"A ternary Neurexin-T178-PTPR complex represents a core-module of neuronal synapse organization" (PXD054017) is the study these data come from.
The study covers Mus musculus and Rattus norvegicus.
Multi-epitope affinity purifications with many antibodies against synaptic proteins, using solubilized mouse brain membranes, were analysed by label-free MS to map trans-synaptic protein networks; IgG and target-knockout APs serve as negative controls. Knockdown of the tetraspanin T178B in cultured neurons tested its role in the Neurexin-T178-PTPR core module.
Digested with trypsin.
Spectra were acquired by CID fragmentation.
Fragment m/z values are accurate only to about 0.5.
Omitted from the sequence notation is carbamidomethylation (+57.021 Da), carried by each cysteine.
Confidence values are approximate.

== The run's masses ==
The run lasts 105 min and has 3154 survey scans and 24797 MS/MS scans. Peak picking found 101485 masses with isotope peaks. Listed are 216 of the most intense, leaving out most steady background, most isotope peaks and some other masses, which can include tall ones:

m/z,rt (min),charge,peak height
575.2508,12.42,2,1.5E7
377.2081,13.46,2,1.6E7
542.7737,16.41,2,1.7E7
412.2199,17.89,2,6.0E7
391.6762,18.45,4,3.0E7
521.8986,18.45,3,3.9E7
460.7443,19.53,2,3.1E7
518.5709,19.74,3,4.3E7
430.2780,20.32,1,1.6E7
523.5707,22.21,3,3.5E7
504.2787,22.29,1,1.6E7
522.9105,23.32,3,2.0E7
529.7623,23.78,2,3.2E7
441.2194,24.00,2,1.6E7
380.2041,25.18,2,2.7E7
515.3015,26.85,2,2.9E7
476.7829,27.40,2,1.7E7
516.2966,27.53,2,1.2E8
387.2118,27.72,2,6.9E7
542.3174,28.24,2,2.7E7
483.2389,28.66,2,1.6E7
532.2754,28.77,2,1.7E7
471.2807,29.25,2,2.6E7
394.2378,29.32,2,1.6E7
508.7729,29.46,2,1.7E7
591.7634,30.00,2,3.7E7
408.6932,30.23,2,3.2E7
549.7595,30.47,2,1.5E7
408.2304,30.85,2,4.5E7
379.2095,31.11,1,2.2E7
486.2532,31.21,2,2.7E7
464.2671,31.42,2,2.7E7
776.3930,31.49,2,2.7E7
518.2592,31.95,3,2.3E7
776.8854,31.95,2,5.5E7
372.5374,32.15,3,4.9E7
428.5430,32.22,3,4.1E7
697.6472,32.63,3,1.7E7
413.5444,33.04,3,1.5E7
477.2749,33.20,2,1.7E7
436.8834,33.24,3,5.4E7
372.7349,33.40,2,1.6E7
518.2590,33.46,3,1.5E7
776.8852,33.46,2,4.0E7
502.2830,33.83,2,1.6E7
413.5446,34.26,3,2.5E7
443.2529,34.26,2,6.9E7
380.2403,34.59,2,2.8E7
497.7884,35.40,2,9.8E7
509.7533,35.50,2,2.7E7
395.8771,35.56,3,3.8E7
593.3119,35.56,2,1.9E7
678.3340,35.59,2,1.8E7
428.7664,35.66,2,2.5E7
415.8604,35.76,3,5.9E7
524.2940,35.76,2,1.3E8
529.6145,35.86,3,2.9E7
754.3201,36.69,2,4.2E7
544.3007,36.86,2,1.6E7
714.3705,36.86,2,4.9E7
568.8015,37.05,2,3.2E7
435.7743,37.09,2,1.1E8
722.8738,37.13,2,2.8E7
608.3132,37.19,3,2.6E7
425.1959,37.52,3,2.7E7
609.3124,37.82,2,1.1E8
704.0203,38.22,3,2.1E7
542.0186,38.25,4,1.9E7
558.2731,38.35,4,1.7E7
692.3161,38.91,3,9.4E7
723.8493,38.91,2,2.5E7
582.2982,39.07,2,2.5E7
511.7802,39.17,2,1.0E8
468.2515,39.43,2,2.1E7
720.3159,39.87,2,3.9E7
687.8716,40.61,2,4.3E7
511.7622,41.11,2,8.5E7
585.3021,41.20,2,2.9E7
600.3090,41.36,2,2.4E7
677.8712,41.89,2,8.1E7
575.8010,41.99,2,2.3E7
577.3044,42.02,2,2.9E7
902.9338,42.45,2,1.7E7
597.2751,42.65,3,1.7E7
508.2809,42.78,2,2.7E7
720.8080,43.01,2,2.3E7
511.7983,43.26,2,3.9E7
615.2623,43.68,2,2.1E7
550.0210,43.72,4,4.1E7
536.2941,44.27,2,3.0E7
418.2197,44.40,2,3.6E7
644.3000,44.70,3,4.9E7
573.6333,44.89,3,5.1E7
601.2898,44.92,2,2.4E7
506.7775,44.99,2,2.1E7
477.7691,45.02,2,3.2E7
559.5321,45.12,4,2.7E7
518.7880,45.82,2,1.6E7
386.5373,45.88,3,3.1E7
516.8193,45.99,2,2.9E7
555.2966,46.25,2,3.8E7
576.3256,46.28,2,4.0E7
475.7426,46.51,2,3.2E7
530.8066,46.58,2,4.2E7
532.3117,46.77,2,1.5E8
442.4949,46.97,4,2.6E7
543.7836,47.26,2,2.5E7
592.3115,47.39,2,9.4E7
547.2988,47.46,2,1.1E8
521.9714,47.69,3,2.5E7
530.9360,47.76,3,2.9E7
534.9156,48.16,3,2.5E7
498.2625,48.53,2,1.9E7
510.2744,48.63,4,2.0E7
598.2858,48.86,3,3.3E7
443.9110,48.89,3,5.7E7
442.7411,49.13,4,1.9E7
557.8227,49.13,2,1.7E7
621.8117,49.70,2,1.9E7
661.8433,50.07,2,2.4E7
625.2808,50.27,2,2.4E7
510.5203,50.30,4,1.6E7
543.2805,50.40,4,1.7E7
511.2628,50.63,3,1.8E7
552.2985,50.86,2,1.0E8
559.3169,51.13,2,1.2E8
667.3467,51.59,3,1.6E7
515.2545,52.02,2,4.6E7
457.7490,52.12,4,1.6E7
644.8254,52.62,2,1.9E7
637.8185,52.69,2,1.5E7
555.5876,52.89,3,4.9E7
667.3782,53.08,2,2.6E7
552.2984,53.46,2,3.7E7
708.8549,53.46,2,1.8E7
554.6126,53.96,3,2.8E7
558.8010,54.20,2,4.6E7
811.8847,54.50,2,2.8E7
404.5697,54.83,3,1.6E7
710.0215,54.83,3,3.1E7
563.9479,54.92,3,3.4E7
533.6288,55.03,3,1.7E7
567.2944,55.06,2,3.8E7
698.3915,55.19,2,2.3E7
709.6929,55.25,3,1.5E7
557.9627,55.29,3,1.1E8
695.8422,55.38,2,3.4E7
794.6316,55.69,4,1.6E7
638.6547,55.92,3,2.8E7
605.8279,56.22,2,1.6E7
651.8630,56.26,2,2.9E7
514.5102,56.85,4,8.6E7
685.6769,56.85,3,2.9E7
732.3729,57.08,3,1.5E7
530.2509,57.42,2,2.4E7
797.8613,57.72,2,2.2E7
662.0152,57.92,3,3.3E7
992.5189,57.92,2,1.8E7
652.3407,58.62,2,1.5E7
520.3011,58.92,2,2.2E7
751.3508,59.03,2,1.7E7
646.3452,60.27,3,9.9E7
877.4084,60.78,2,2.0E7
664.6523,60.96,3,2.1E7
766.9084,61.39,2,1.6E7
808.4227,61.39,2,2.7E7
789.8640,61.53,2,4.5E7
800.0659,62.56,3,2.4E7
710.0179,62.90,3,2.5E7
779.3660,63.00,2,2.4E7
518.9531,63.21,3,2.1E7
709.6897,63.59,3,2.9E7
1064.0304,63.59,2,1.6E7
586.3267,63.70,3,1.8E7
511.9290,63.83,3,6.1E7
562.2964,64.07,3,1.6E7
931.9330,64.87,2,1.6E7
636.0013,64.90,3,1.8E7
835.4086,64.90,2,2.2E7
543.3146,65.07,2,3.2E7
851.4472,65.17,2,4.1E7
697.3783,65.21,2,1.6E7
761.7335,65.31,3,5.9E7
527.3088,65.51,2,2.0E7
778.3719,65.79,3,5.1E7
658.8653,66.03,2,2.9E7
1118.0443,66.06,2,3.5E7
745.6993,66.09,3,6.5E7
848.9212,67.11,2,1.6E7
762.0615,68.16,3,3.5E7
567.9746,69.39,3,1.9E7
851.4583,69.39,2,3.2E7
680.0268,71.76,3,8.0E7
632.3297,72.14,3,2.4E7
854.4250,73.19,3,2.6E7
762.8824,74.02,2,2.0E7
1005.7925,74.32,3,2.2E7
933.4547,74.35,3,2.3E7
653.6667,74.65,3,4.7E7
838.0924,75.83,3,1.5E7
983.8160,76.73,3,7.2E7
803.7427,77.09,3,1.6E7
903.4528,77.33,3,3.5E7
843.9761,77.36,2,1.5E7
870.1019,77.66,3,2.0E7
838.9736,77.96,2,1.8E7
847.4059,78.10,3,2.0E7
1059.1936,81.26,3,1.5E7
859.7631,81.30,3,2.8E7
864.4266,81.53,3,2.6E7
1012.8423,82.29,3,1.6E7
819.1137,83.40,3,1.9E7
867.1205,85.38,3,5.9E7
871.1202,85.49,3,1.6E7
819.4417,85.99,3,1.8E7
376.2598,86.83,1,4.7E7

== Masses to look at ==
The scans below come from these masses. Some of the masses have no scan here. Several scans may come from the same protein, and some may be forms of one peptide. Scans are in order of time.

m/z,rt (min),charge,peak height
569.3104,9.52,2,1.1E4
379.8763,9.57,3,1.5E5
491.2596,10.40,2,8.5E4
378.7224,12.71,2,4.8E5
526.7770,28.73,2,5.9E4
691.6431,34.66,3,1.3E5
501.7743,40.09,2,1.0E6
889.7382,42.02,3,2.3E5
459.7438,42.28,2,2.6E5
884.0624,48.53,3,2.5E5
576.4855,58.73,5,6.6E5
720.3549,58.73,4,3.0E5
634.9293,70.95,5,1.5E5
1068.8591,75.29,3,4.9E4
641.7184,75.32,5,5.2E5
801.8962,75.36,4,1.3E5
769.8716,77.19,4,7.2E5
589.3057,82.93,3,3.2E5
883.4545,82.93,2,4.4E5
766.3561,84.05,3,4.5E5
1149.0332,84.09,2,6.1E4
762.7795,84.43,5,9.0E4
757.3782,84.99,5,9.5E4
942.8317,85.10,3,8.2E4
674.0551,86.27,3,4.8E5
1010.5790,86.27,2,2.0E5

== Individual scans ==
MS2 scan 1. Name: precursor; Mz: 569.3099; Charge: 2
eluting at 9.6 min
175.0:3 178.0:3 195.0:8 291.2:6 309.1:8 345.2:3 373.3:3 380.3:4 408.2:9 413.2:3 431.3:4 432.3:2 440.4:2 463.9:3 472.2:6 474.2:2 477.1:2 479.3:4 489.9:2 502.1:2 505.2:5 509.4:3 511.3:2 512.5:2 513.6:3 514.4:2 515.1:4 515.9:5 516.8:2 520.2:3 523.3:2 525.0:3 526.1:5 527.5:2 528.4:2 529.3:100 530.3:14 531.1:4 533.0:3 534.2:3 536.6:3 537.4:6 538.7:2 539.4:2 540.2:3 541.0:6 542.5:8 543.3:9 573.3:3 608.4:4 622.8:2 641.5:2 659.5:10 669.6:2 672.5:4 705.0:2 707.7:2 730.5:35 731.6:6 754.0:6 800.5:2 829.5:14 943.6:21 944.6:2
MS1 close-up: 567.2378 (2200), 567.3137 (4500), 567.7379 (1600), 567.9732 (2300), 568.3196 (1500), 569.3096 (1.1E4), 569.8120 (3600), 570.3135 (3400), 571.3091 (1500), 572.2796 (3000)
Peak assignments: 431.3 (y3) | 659.5 (y5) | 730.5 (y6) | 829.5 (y7) | 943.6 (y8) | 309.1 (b3) | 408.2 (b4) | 479.3 (b5) | 608.4 (b6) | 291.2 (b3-H2O) | 380.3 (a4) | 731.6 (y6 M+1) | 944.6 (y8 M+1)
Rank 1: GHNVAEVQKR
Confidence: 0.99
Other candidates: n/a
Source protein: Slit homolog 2 protein (Slit2, Q9R1B9)

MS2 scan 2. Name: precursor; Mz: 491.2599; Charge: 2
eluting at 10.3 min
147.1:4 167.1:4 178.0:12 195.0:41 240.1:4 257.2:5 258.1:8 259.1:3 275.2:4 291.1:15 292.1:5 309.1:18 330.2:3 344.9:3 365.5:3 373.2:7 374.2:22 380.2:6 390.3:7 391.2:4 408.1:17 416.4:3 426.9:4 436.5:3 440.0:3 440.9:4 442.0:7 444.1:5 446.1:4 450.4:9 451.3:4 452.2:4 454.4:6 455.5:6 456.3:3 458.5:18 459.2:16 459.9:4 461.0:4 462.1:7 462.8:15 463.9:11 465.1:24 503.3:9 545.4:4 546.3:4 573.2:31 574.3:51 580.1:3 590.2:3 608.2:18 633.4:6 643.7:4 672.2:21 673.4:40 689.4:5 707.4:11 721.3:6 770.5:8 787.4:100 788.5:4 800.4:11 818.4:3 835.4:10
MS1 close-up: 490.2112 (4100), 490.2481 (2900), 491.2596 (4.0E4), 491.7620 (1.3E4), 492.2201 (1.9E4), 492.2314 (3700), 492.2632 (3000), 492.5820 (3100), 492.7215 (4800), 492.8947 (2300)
Against scan 1, this peptide measures about 156.10 Da lighter. The peaks in common include scan 1's b3, b4 and b6. Shifted by that mass: that scan's y3 to 275.2 (y2 here), y5 to 503.3 (y4 here), y6 to 574.3 (y5 here), y7 to 673.4 (y6 here), y8 to 787.4 (y7 here).
Peak assignments: 147.1 (y1) | 275.2 (y2) | 374.2 (y3) | 503.3 (y4) | 574.3 (y5) | 673.4 (y6) | 787.4 (y7) | 462.8 (y8 2+) | 195.0 (b2) | 309.1 (b3) | 408.1 (b4) | 608.2 (b6) | 707.4 (b7) | 835.4 (b8) | 257.2 (y2-H2O) | 258.1 (y2-NH3) | 770.5 (y7-NH3) | 291.1 (b3-H2O) | 462.1 (b5-NH3) | 590.2 (b6-H2O) | 689.4 (b7-H2O) | 818.4 (b8-NH3) | 167.1 (a2) | 380.2 (a4) | 788.5 (y7 M+1)
Rank 1: GHNVAEVQK
Confidence: 0.99
Other candidates: n/a
Source protein: Slit homolog 2 protein (Slit2, Q9R1B9)

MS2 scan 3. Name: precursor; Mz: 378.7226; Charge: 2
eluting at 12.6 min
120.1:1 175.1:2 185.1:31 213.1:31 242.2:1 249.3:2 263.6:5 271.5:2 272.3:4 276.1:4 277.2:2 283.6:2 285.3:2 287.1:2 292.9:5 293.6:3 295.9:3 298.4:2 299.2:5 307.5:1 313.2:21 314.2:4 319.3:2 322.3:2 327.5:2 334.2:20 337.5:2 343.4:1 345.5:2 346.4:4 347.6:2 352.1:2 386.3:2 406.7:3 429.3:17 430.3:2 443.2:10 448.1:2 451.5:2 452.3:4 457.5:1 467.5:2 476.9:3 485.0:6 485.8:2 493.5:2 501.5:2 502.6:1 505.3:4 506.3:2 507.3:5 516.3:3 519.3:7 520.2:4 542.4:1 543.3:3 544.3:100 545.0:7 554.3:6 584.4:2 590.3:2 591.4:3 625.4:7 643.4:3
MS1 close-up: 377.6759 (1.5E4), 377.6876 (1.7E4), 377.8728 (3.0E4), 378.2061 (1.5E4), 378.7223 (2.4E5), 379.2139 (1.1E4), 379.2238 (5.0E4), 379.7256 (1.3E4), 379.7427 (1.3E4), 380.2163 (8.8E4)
Peak assignments: 272.3 (y2) | 443.2 (y4) | 544.3 (y5) | 643.4 (y6) | 213.1 (b2) | 625.4 (y6-H2O) | 313.2 (y6-H2O 2+) | 185.1 (a2)
Rank 1: IVTGNPR
Confidence: 0.99
Other candidates: n/a
Source protein: Slit homolog 2 protein (Slit2, Q9R1B9) (or a close relative)

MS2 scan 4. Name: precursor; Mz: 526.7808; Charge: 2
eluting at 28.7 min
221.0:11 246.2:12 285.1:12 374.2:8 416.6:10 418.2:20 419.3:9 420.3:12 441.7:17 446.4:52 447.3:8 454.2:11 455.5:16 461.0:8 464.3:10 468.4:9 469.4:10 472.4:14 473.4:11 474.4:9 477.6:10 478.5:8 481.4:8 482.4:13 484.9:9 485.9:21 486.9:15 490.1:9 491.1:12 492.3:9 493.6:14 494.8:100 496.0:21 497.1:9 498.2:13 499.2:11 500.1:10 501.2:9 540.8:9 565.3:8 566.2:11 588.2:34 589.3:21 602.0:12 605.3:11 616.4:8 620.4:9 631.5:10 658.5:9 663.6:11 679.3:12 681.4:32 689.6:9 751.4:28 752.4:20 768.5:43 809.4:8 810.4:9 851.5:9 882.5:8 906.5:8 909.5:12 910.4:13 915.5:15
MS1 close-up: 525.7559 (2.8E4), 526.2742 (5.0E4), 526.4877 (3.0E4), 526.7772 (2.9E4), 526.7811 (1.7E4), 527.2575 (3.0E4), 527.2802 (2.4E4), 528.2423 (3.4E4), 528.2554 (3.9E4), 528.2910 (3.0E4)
Peak assignments: 374.2 (y4) | 681.4 (y7) | 768.5 (y8) | 915.5 (y9) | 285.1 (b2) | 566.2 (b5) | 679.3 (b6) | 906.5 (b9) | 751.4 (y8-NH3)
Rank 1: HM[Oxidation]SPPLGLGK
Confidence: 0.99
Other candidates: n/a
Source protein: Voltage-dependent P/Q-type calcium channel subunit alpha (Cacna1a, A0A0G2JXK1, Rattus norvegicus)

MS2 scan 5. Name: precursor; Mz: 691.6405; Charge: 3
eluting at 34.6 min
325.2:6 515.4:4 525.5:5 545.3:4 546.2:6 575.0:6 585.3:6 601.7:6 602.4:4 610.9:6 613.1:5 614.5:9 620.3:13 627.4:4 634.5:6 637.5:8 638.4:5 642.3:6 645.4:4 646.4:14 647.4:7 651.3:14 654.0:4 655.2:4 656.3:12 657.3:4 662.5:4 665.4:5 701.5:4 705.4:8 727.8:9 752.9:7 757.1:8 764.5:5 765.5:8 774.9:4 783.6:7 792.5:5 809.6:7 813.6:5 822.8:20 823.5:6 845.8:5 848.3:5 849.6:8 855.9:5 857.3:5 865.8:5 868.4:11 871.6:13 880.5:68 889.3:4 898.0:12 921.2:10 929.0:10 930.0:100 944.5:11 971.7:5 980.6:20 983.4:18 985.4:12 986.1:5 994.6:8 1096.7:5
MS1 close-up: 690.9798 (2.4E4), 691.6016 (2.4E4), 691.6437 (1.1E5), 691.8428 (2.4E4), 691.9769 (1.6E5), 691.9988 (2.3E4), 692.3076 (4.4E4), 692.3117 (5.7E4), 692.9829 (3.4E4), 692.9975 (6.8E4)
Peak assignments: no assignments
Rank 1: no confident match

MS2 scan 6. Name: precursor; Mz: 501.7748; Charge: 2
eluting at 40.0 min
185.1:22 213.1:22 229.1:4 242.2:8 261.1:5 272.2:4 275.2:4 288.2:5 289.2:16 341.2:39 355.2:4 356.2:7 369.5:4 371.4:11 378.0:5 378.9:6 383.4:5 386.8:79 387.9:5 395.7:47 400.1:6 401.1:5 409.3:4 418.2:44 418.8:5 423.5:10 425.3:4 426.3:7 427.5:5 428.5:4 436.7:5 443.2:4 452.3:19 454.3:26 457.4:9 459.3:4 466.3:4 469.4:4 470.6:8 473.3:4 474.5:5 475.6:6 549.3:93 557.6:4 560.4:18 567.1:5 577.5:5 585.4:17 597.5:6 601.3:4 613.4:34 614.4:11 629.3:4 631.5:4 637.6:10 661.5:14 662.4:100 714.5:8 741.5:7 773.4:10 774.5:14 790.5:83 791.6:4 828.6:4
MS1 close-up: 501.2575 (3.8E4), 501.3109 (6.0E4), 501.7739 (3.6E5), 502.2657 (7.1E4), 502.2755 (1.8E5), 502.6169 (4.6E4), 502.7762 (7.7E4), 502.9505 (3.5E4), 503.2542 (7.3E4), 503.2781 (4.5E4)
Peak assignments: 289.2 (y2) | 418.2 (y3) | 549.3 (y4) | 662.4 (y5) | 790.5 (y6) | 395.7 (y6 2+) | 452.3 (y7 2+) | 213.1 (b2) | 341.2 (b3) | 454.3 (b4) | 585.4 (b5) | 714.5 (b6) | 828.6 (b7) | 272.2 (y2-NH3) | 773.4 (y6-NH3) | 185.1 (a2) | 426.3 (a4) | 791.6 (y6 M+1)
Rank 1: VLQLMENR
Confidence: 0.99
Other candidates: n/a
Source protein: Slit homolog 2 protein (Slit2, Q9R1B9)

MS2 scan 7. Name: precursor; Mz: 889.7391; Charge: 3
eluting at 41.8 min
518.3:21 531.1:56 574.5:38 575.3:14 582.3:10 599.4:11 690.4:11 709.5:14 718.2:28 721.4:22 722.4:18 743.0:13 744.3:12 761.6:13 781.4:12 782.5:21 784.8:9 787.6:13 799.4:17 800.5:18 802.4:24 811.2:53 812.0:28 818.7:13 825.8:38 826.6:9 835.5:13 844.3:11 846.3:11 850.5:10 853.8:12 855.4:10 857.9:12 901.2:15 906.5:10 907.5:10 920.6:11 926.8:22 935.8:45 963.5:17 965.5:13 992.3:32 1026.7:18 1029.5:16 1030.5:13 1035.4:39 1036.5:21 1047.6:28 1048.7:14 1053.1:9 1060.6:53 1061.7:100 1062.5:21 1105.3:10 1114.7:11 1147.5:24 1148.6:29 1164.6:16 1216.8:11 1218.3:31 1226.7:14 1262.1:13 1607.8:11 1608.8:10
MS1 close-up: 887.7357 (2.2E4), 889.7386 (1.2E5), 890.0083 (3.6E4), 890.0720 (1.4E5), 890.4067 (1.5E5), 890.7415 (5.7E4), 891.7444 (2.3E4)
Peak assignments: 721.4 (y6) | 906.5 (y8) | 963.5 (y9) | 1060.6 (y10) | 531.1 (y10 2+) | 1147.5 (y11) | 574.5 (y11 2+) | 718.2 (y14 2+) | 811.2 (y16 2+) | 1035.4 (y20 2+) | 1226.7 (y24 2+) | 599.4 (b6) | 799.4 (b8) | 1047.6 (b10) | 1607.8 (b16) | 1061.7 (y21-H2O 2+) | 582.3 (b6-NH3) | 781.4 (b8-H2O) | 1029.5 (b10-H2O) | 901.2 (b19-H2O 2+) | 782.5 (y15 2+ or b8-NH3) | 1216.8 (b24-H2O 2+ or b12-NH3) | 1030.5 (b10-H2O M+1) | 1048.7 (b10 M+1) | 1608.8 (b16 M+1)
Rank 1: QSPQSASLTFGEGTESPGGQSCQQAK
Confidence: 0.90
Other candidates: n/a
Source protein: FERM, ARHGEF and pleckstrin domain-containing protein 1 (Farp1, F8VPU2)

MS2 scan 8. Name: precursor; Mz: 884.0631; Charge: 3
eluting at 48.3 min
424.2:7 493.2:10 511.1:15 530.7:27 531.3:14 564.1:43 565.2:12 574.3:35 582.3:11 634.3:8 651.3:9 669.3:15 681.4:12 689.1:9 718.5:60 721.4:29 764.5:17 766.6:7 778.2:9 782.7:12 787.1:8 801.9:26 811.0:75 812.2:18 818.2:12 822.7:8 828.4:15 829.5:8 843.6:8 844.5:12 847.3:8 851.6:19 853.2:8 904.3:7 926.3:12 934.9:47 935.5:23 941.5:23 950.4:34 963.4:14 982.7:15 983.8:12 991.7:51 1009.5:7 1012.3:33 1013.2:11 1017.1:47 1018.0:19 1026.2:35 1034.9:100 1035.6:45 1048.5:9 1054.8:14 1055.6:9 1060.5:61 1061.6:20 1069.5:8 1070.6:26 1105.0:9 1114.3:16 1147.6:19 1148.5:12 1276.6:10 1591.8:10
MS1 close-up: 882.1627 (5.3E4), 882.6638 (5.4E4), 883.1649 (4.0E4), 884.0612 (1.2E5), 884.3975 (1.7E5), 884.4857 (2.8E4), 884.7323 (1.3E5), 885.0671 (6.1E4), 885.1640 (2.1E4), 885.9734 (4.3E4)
Compared with scan 7, this peptide measures about 17.03 Da lighter. The peaks in common include that scan's y6, y9, y10, y11, y11 2+, y16 2+ and y20 2+. Shifted by that mass: scan 7's b6 to 582.3.
Peak assignments: 634.3 (y5) | 721.4 (y6) | 963.4 (y9) | 1060.5 (y10) | 1147.6 (y11) | 574.3 (y11 2+) | 1276.6 (y12) | 782.7 (y15 2+) | 811.0 (y16 2+) | 934.9 (y18 2+) | 991.7 (y19 2+) | 1034.9 (y20 2+) | 1070.6 (y21 2+) | 1114.3 (y22 2+) | 424.2 (b4) | 511.1 (b5) | 582.3 (b6) | 669.3 (b7) | 844.5 (b17 2+) | 801.9 (y16-H2O 2+) | 982.7 (y19-H2O 2+) | 1026.2 (y20-H2O 2+) | 1105.0 (y22-H2O 2+) | 493.2 (b5-H2O) | 651.3 (b7-H2O) | 764.5 (b8-H2O) | 1069.5 (b11-H2O) | 787.1 (b16-H2O 2+) | 1061.6 (y10 M+1) | 1148.5 (y11 M+1)
Rank 1: [Gln->pyro-Glu]-QSPQSASLTFGEGTESPGGQSCQQAK
Confidence: 0.99
Other candidates: n/a
Source protein: FERM, ARHGEF and pleckstrin domain-containing protein 1 (Farp1, F8VPU2)

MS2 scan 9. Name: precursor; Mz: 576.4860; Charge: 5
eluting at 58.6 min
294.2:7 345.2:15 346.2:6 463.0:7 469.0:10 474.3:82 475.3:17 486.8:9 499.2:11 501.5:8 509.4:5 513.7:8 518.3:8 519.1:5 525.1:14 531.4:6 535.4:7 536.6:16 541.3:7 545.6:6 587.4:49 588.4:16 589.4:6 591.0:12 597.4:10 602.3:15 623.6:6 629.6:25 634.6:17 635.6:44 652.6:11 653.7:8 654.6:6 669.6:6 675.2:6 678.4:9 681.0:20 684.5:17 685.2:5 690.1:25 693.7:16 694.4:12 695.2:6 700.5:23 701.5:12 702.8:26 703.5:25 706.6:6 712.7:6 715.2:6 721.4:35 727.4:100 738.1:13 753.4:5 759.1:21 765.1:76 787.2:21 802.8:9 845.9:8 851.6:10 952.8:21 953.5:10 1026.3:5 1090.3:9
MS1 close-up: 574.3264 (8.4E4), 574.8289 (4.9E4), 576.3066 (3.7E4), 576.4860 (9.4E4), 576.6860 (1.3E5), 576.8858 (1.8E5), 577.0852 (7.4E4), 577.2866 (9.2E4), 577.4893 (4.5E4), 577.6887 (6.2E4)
Peak assignments: 345.2 (y3) | 474.3 (y4) | 587.4 (y5) | 294.2 (y5 2+) | 700.5 (y6) | 738.1 (y13 2+) | 652.6 (b11 2+) | 702.8 (b12 2+) | 469.0 (b12 3+) | 525.1 (b14 3+) | 851.6 (b15 2+) | 952.8 (b17 2+) | 635.6 (b17 3+) | 684.5 (b18 3+) | 1090.3 (b19 2+) | 727.4 (b19 3+) | 765.1 (b20 3+) | 475.3 (y4 M+1) | 701.5 (y6 M+1)
Rank 1: IMEFHHSHVGQTPAESDFQLLEVAR
Confidence: 0.99
Other candidates: n/a
Source protein: FERM, ARHGEF and pleckstrin domain-containing protein 1 (Farp1, F8VPU2)

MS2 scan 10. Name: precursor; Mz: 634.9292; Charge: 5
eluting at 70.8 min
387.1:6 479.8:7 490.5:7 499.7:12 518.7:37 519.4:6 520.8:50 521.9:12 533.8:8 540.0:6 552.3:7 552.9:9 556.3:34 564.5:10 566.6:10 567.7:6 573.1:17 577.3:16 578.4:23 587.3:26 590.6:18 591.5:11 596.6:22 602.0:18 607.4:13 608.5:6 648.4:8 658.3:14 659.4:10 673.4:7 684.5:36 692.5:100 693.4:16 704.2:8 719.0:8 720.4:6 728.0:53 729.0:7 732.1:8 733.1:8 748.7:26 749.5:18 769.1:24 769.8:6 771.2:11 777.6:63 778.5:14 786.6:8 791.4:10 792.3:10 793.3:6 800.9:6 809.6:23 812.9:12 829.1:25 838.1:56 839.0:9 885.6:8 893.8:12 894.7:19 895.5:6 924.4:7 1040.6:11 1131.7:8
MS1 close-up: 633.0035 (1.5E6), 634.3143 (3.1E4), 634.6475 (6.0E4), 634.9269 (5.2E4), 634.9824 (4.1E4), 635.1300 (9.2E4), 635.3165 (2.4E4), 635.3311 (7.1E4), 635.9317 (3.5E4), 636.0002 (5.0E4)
Peak assignments: 1040.6 (y9) | 520.8 (y9 2+) | 577.3 (y10 2+) | 684.5 (y12 2+) | 728.0 (y13 2+) | 809.6 (y14 2+) | 838.1 (y15 2+) | 894.7 (y16 2+) | 587.3 (b11 2+) | 748.7 (b14 2+) | 777.6 (b15 2+) | 518.7 (b15 3+) | 771.2 (b7-H2O) | 692.5 (b13 2+ or b6)
Rank 1: SHQDSHPLASLPLLGYSLTIPSESENIHK
Confidence: 0.90
Other candidates: n/a
Source protein: FERM, ARHGEF and pleckstrin domain-containing protein 1 (Farp1, F8VPU2)

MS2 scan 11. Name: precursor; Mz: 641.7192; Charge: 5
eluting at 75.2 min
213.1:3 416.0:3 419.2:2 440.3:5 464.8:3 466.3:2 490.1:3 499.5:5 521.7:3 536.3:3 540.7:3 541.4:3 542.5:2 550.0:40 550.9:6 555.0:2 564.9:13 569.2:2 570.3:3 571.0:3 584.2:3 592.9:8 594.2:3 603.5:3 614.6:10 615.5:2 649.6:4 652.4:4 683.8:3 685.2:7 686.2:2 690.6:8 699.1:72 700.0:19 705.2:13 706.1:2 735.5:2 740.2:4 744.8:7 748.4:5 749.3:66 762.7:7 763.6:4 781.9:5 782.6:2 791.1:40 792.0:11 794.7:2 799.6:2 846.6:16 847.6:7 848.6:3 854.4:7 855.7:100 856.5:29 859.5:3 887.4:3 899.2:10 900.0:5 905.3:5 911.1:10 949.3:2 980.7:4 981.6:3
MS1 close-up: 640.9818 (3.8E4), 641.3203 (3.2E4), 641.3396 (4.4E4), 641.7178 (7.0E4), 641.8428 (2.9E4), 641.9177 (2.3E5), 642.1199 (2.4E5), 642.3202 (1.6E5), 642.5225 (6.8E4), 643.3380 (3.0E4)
Peak assignments: 440.3 (y3) | 652.4 (y5) | 799.6 (y6) | 550.0 (y9 2+) | 705.2 (y11 2+) | 791.1 (y13 2+) | 855.7 (y14 2+) | 911.1 (y23 3+) | 213.1 (b2) | 699.1 (b12 2+) | 748.4 (b13 2+) | 899.2 (b16 2+) | 846.6 (y14-H2O 2+)
Rank 1: VLFDAVCNHLNLVEGDYFGLEFPDHRK
Confidence: 0.99
Other candidates: n/a
Source protein: FERM, ARHGEF and pleckstrin domain-containing protein 1 (Farp1, F8VPU2)

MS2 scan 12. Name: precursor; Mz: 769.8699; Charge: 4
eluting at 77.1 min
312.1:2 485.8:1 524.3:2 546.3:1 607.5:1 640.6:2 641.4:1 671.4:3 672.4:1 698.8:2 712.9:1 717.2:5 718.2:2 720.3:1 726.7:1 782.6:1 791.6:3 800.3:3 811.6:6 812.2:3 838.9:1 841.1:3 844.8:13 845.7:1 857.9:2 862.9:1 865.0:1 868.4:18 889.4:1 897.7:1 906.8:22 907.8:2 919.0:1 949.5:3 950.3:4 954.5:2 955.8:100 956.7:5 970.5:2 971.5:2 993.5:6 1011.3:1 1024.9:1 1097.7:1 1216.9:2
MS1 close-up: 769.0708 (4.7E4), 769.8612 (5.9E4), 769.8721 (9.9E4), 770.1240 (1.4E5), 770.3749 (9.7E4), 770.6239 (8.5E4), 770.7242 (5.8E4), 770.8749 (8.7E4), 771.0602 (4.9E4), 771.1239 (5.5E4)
Relative to scan 11, the neutral mass is about 128.11 Da lighter. Shifted by that mass, divided by the ion's charge: that scan's y5 to 524.3 (y4 here), y6 to 671.4 (y5 here), y14 2+ to 791.6 (y13 2+ here), y23 3+ to 868.4 (y22 3+ here).
Peak assignments: 524.3 (y4) | 671.4 (y5) | 800.3 (y6) | 970.5 (y8) | 791.6 (y13 2+) | 841.1 (y14 2+) | 811.6 (y20 3+) | 844.8 (y21 3+) | 868.4 (y22 3+) | 906.8 (y23 3+) | 955.8 (y24 3+) | 672.4 (y5 M+1) | 971.5 (y8 M+1)
Rank 1: VLFDAVCNHLNLVEGDYFGLEFPDHR
Confidence: 0.99
Other candidates: n/a
Source protein: FERM, ARHGEF and pleckstrin domain-containing protein 1 (Farp1, F8VPU2)

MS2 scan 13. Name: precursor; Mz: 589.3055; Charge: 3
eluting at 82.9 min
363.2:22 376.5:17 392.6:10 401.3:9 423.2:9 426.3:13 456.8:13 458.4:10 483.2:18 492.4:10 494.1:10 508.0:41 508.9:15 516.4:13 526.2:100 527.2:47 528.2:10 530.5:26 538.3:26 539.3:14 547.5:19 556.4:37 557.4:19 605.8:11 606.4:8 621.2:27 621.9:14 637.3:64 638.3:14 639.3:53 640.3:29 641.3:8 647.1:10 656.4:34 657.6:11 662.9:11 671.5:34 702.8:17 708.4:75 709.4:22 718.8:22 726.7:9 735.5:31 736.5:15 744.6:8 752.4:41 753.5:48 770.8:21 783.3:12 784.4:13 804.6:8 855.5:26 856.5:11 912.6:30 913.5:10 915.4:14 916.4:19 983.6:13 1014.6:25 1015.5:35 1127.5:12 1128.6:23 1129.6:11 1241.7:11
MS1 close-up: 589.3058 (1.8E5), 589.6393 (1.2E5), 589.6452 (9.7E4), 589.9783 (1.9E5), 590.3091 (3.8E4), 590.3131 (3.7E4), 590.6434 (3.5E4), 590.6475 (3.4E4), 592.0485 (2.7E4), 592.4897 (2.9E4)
Peak assignments: 363.2 (y3) | 526.2 (y4) | 639.3 (y5) | 752.4 (y6) | 744.6 (y12 2+) | 915.4 (b7) | 458.4 (b7 2+) | 508.0 (b8 2+) | 1127.5 (b9) | 426.3 (b3 or y7 2+) | 527.2 (y4 M+1) | 640.3 (y5 M+1)
Rank 1: MFFLFNDVLLYTSR
Confidence: 0.99
Other candidates: n/a
Source protein: FERM, ARHGEF and pleckstrin domain-containing protein 1 (Farp1, F8VPU2)

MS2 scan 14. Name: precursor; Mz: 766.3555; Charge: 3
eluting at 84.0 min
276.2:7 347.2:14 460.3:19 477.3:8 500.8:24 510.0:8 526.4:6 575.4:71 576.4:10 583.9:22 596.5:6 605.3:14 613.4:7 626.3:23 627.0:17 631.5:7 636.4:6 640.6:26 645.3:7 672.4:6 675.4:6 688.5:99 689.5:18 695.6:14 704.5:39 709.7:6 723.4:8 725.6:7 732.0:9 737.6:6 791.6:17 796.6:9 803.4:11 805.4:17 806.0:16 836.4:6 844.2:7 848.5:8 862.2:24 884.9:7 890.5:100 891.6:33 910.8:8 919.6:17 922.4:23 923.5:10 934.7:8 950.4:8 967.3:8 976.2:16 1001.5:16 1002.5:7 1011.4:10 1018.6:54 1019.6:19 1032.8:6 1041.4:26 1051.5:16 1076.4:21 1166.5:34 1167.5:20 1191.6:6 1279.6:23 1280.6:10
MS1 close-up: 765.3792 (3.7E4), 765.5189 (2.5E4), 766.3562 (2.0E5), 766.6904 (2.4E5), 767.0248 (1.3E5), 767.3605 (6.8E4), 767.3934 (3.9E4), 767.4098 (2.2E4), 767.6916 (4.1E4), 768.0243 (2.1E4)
Peak assignments: 276.2 (y2) | 347.2 (y3) | 460.3 (y4) | 575.4 (y5) | 688.5 (y6) | 890.5 (y8) | 1018.6 (y9) | 510.0 (y9 2+) | 1041.4 (y17 2+) | 737.6 (y18 3+) | 477.3 (b4) | 605.3 (b5) | 922.4 (b7) | 1051.5 (b8) | 526.4 (b8 2+) | 1166.5 (b9) | 583.9 (b9 2+) | 1279.6 (b10) | 640.6 (b10 2+) | 704.5 (b11 2+) | 805.4 (b13 2+) | 862.2 (b14 2+) | 919.6 (b15 2+) | 976.2 (b16 2+) | 1011.4 (b17 2+) | 1076.4 (b18 2+) | 1001.5 (y9-NH3) | 500.8 (y9-H2O 2+) | 631.5 (b10-H2O 2+) | 796.6 (b13-H2O 2+) | 576.4 (y5 M+1) | 689.5 (y6 M+1) | 891.6 (y8 M+1) | 923.5 (b7 M+1) | 1019.6 (y9 M+1) | 1167.5 (b9 M+1) | 1280.6 (b10 M+1)
Rank 1: SEMEKWMEDIQMAIDLAEK
Confidence: 0.99
Other candidates: n/a
Source protein: FERM, ARHGEF and pleckstrin domain-containing protein 1 (Farp1, F8VPU2)

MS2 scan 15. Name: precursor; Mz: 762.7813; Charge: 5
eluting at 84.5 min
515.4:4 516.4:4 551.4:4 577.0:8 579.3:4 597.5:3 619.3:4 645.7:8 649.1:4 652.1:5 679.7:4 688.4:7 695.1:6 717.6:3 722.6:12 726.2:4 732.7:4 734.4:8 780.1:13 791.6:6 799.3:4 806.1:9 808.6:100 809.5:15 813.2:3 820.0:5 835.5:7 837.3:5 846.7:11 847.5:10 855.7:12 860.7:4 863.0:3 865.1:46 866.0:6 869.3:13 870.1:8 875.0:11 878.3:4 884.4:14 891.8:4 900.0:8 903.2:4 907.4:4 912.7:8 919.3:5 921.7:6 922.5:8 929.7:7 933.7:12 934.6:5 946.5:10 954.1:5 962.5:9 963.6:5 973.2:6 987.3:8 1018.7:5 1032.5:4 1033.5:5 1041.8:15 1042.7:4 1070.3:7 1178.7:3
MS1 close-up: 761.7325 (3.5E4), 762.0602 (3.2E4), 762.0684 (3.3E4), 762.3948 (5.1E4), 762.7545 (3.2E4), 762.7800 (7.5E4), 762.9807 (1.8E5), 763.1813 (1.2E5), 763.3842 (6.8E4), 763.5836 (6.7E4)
Peak assignments: no assignments
Rank 1: no reliable match

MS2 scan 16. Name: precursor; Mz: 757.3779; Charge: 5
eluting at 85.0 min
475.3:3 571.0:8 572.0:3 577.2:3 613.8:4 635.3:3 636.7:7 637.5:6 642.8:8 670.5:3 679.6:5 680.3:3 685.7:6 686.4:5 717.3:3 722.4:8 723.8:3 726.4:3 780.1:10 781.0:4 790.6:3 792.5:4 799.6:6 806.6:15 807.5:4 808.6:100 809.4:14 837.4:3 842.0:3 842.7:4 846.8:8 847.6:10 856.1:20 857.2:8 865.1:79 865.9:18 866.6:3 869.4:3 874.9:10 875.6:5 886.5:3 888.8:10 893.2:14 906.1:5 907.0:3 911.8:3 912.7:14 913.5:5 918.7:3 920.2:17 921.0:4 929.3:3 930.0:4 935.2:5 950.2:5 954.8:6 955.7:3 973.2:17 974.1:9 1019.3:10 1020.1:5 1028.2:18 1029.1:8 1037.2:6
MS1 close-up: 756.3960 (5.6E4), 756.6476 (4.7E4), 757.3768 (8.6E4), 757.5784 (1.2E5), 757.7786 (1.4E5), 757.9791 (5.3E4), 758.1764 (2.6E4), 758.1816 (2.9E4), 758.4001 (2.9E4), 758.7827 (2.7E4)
Peak assignments: 780.1 (y13 2+) | 865.1 (y15 2+) | 973.2 (y17 2+) | 874.9 (y23 3+) | 912.7 (y24 3+) | 935.2 (b9) | 806.6 (b15 2+) | 856.1 (b16 2+) | 920.2 (b17 2+) | 1028.2 (b19 2+ or y18-H2O 2+)
Rank 1: LTCN[Deamidated]DTSAALLISHIVQSEIGDFDEALDREHLAK
Confidence: 0.70
Other candidates: none of these, probability 0.30
Source protein: FERM, ARHGEF and pleckstrin domain-containing protein 1 (Farp1, F8VPU2), if the peptide is right

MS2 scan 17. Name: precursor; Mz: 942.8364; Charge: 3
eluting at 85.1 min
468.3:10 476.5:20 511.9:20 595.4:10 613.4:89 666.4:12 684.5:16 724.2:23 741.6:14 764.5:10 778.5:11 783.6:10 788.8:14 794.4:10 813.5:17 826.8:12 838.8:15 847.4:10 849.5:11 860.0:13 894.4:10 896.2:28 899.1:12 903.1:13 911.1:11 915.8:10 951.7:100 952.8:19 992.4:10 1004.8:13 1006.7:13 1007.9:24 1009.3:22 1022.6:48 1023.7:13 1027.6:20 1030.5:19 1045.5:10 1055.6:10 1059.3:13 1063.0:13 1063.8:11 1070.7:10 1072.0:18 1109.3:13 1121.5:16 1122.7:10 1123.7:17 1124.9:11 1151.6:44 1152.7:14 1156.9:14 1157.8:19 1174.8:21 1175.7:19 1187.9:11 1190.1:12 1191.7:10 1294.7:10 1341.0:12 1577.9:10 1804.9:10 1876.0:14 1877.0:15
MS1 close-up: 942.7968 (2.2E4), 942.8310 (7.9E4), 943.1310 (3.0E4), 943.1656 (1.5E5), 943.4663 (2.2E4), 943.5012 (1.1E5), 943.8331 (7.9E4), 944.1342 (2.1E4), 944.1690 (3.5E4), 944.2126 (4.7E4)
Peak assignments: 613.4 (y6) | 741.6 (y7) | 951.7 (y9) | 476.5 (y9 2+) | 1022.6 (y10) | 511.9 (y10 2+) | 1151.6 (y11) | 783.6 (y15 2+) | 1007.9 (y19 2+) | 1072.0 (y20 2+) | 684.5 (b7) | 813.5 (b8) | 1027.6 (b10) | 1174.8 (b11) | 838.8 (b16 2+) | 1804.9 (b17) | 903.1 (b17 2+) | 1876.0 (b18) | 1341.0 (b26 2+) | 595.4 (y6-H2O) | 952.8 (y9 M+1) | 1023.7 (y10 M+1) | 1152.7 (y11 M+1) | 1175.7 (b11 M+1) | 1877.0 (b18 M+1)
Rank 1: AASIDLLEDVFSSLDVEAPLQPLGQAK
Confidence: 0.90
Other candidates: n/a
Source protein: DENN domain-containing protein 1A (Dennd1a, Q8K382)

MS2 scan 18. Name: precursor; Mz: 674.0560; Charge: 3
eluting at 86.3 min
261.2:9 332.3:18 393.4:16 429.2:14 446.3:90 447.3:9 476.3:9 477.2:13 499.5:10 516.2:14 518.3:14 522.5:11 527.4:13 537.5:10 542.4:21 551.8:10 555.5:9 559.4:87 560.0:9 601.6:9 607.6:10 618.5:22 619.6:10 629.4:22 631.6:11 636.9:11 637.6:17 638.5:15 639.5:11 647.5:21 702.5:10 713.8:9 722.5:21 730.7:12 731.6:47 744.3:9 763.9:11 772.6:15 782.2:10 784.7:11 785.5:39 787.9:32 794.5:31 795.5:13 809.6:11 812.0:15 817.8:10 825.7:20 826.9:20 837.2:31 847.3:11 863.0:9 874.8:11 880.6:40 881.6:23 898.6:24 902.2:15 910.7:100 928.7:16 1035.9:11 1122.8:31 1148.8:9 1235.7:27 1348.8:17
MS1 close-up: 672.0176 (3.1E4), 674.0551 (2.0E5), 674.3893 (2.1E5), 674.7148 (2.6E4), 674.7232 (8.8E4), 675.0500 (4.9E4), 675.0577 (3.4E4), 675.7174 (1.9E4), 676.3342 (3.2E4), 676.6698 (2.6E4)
Peak assignments: 261.2 (y2) | 332.3 (y3) | 446.3 (y4) | 559.4 (y5) | 785.5 (y7) | 393.4 (y7 2+) | 898.6 (y8) | 744.3 (y13 2+) | 772.6 (y14 2+) | 837.2 (y15 2+) | 910.7 (y16 2+) | 477.2 (b4) | 647.5 (b6) | 794.5 (b7) | 1235.7 (b11) | 618.5 (b11 2+) | 1348.8 (b12) | 731.6 (b13 2+) | 787.9 (b14 2+) | 880.6 (b16 2+) | 429.2 (y4-NH3) | 542.4 (y5-NH3) | 629.4 (b6-H2O) | 722.5 (b13-H2O 2+) | 928.7 (b17-H2O 2+) | 1122.8 (b10 or y10-NH3) | 447.3 (y4 M+1) | 795.5 (b7 M+1)
Rank 1: SLFEGLFSLQLLLLNANK
Confidence: 0.99
Other candidates: n/a
Source protein: Slit homolog 2 protein (Slit2, Q9R1B9)

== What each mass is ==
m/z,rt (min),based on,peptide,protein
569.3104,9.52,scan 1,GHNVAEVQKR,Slit2
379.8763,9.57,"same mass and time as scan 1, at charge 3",GHNVAEVQKR,Slit2
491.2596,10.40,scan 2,GHNVAEVQK,Slit2
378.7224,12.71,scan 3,IVTGNPR,Slit2 (or a close relative)
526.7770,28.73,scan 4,HM[Oxidation]SPPLGLGK,Cacna1a
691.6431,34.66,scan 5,unlabelled,-
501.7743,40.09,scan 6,VLQLMENR,Slit2
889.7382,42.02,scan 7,QSPQSASLTFGEGTESPGGQSCQQAK,Farp1
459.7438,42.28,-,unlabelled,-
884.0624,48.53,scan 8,[Gln->pyro-Glu]-QSPQSASLTFGEGTESPGGQSCQQAK,Farp1
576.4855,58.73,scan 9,IMEFHHSHVGQTPAESDFQLLEVAR,Farp1
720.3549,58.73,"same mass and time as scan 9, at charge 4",IMEFHHSHVGQTPAESDFQLLEVAR,Farp1
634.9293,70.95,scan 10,SHQDSHPLASLPLLGYSLTIPSESENIHK,Farp1
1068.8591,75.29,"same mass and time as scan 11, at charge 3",VLFDAVCNHLNLVEGDYFGLEFPDHRK,Farp1
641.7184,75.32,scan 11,VLFDAVCNHLNLVEGDYFGLEFPDHRK,Farp1
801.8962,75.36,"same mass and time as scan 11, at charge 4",VLFDAVCNHLNLVEGDYFGLEFPDHRK,Farp1
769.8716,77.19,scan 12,VLFDAVCNHLNLVEGDYFGLEFPDHR,Farp1
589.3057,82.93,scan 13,MFFLFNDVLLYTSR,Farp1
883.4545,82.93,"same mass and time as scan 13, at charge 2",MFFLFNDVLLYTSR,Farp1
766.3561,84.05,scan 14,SEMEKWMEDIQMAIDLAEK,Farp1
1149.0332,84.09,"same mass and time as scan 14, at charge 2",SEMEKWMEDIQMAIDLAEK,Farp1
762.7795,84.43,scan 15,unlabelled,-
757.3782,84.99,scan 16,LTCN[Deamidated]DTSAALLISHIVQSEIGDFDEALDREHLAK (uncertain),"Farp1, if the peptide is right"
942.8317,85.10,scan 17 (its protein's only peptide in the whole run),AASIDLLEDVFSSLDVEAPLQPLGQAK,Dennd1a (rests on one peptide)
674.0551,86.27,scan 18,SLFEGLFSLQLLLLNANK,Slit2
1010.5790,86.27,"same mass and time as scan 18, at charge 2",SLFEGLFSLQLLLLNANK,Slit2

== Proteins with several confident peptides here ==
- Scans 1, 2, 3, 6 and 18: 5 peptides of Slit homolog 2 protein (Slit2, Q9R1B9). These scans cover residues 83-90, 244-253, 366-383 and 676-682 of its 1521 residues. 1 of the peptides could also come from a close relative.
- Scans 7, 8, 9, 10, 11, 12, 13 and 14: 7 peptides of FERM, ARHGEF and pleckstrin domain-containing protein 1 (Farp1, F8VPU2). These scans cover residues 64-90, 196-220, 388-413, 781-794, 845-863 and 969-997 of its 1048 residues. Scan 16 may belong here too.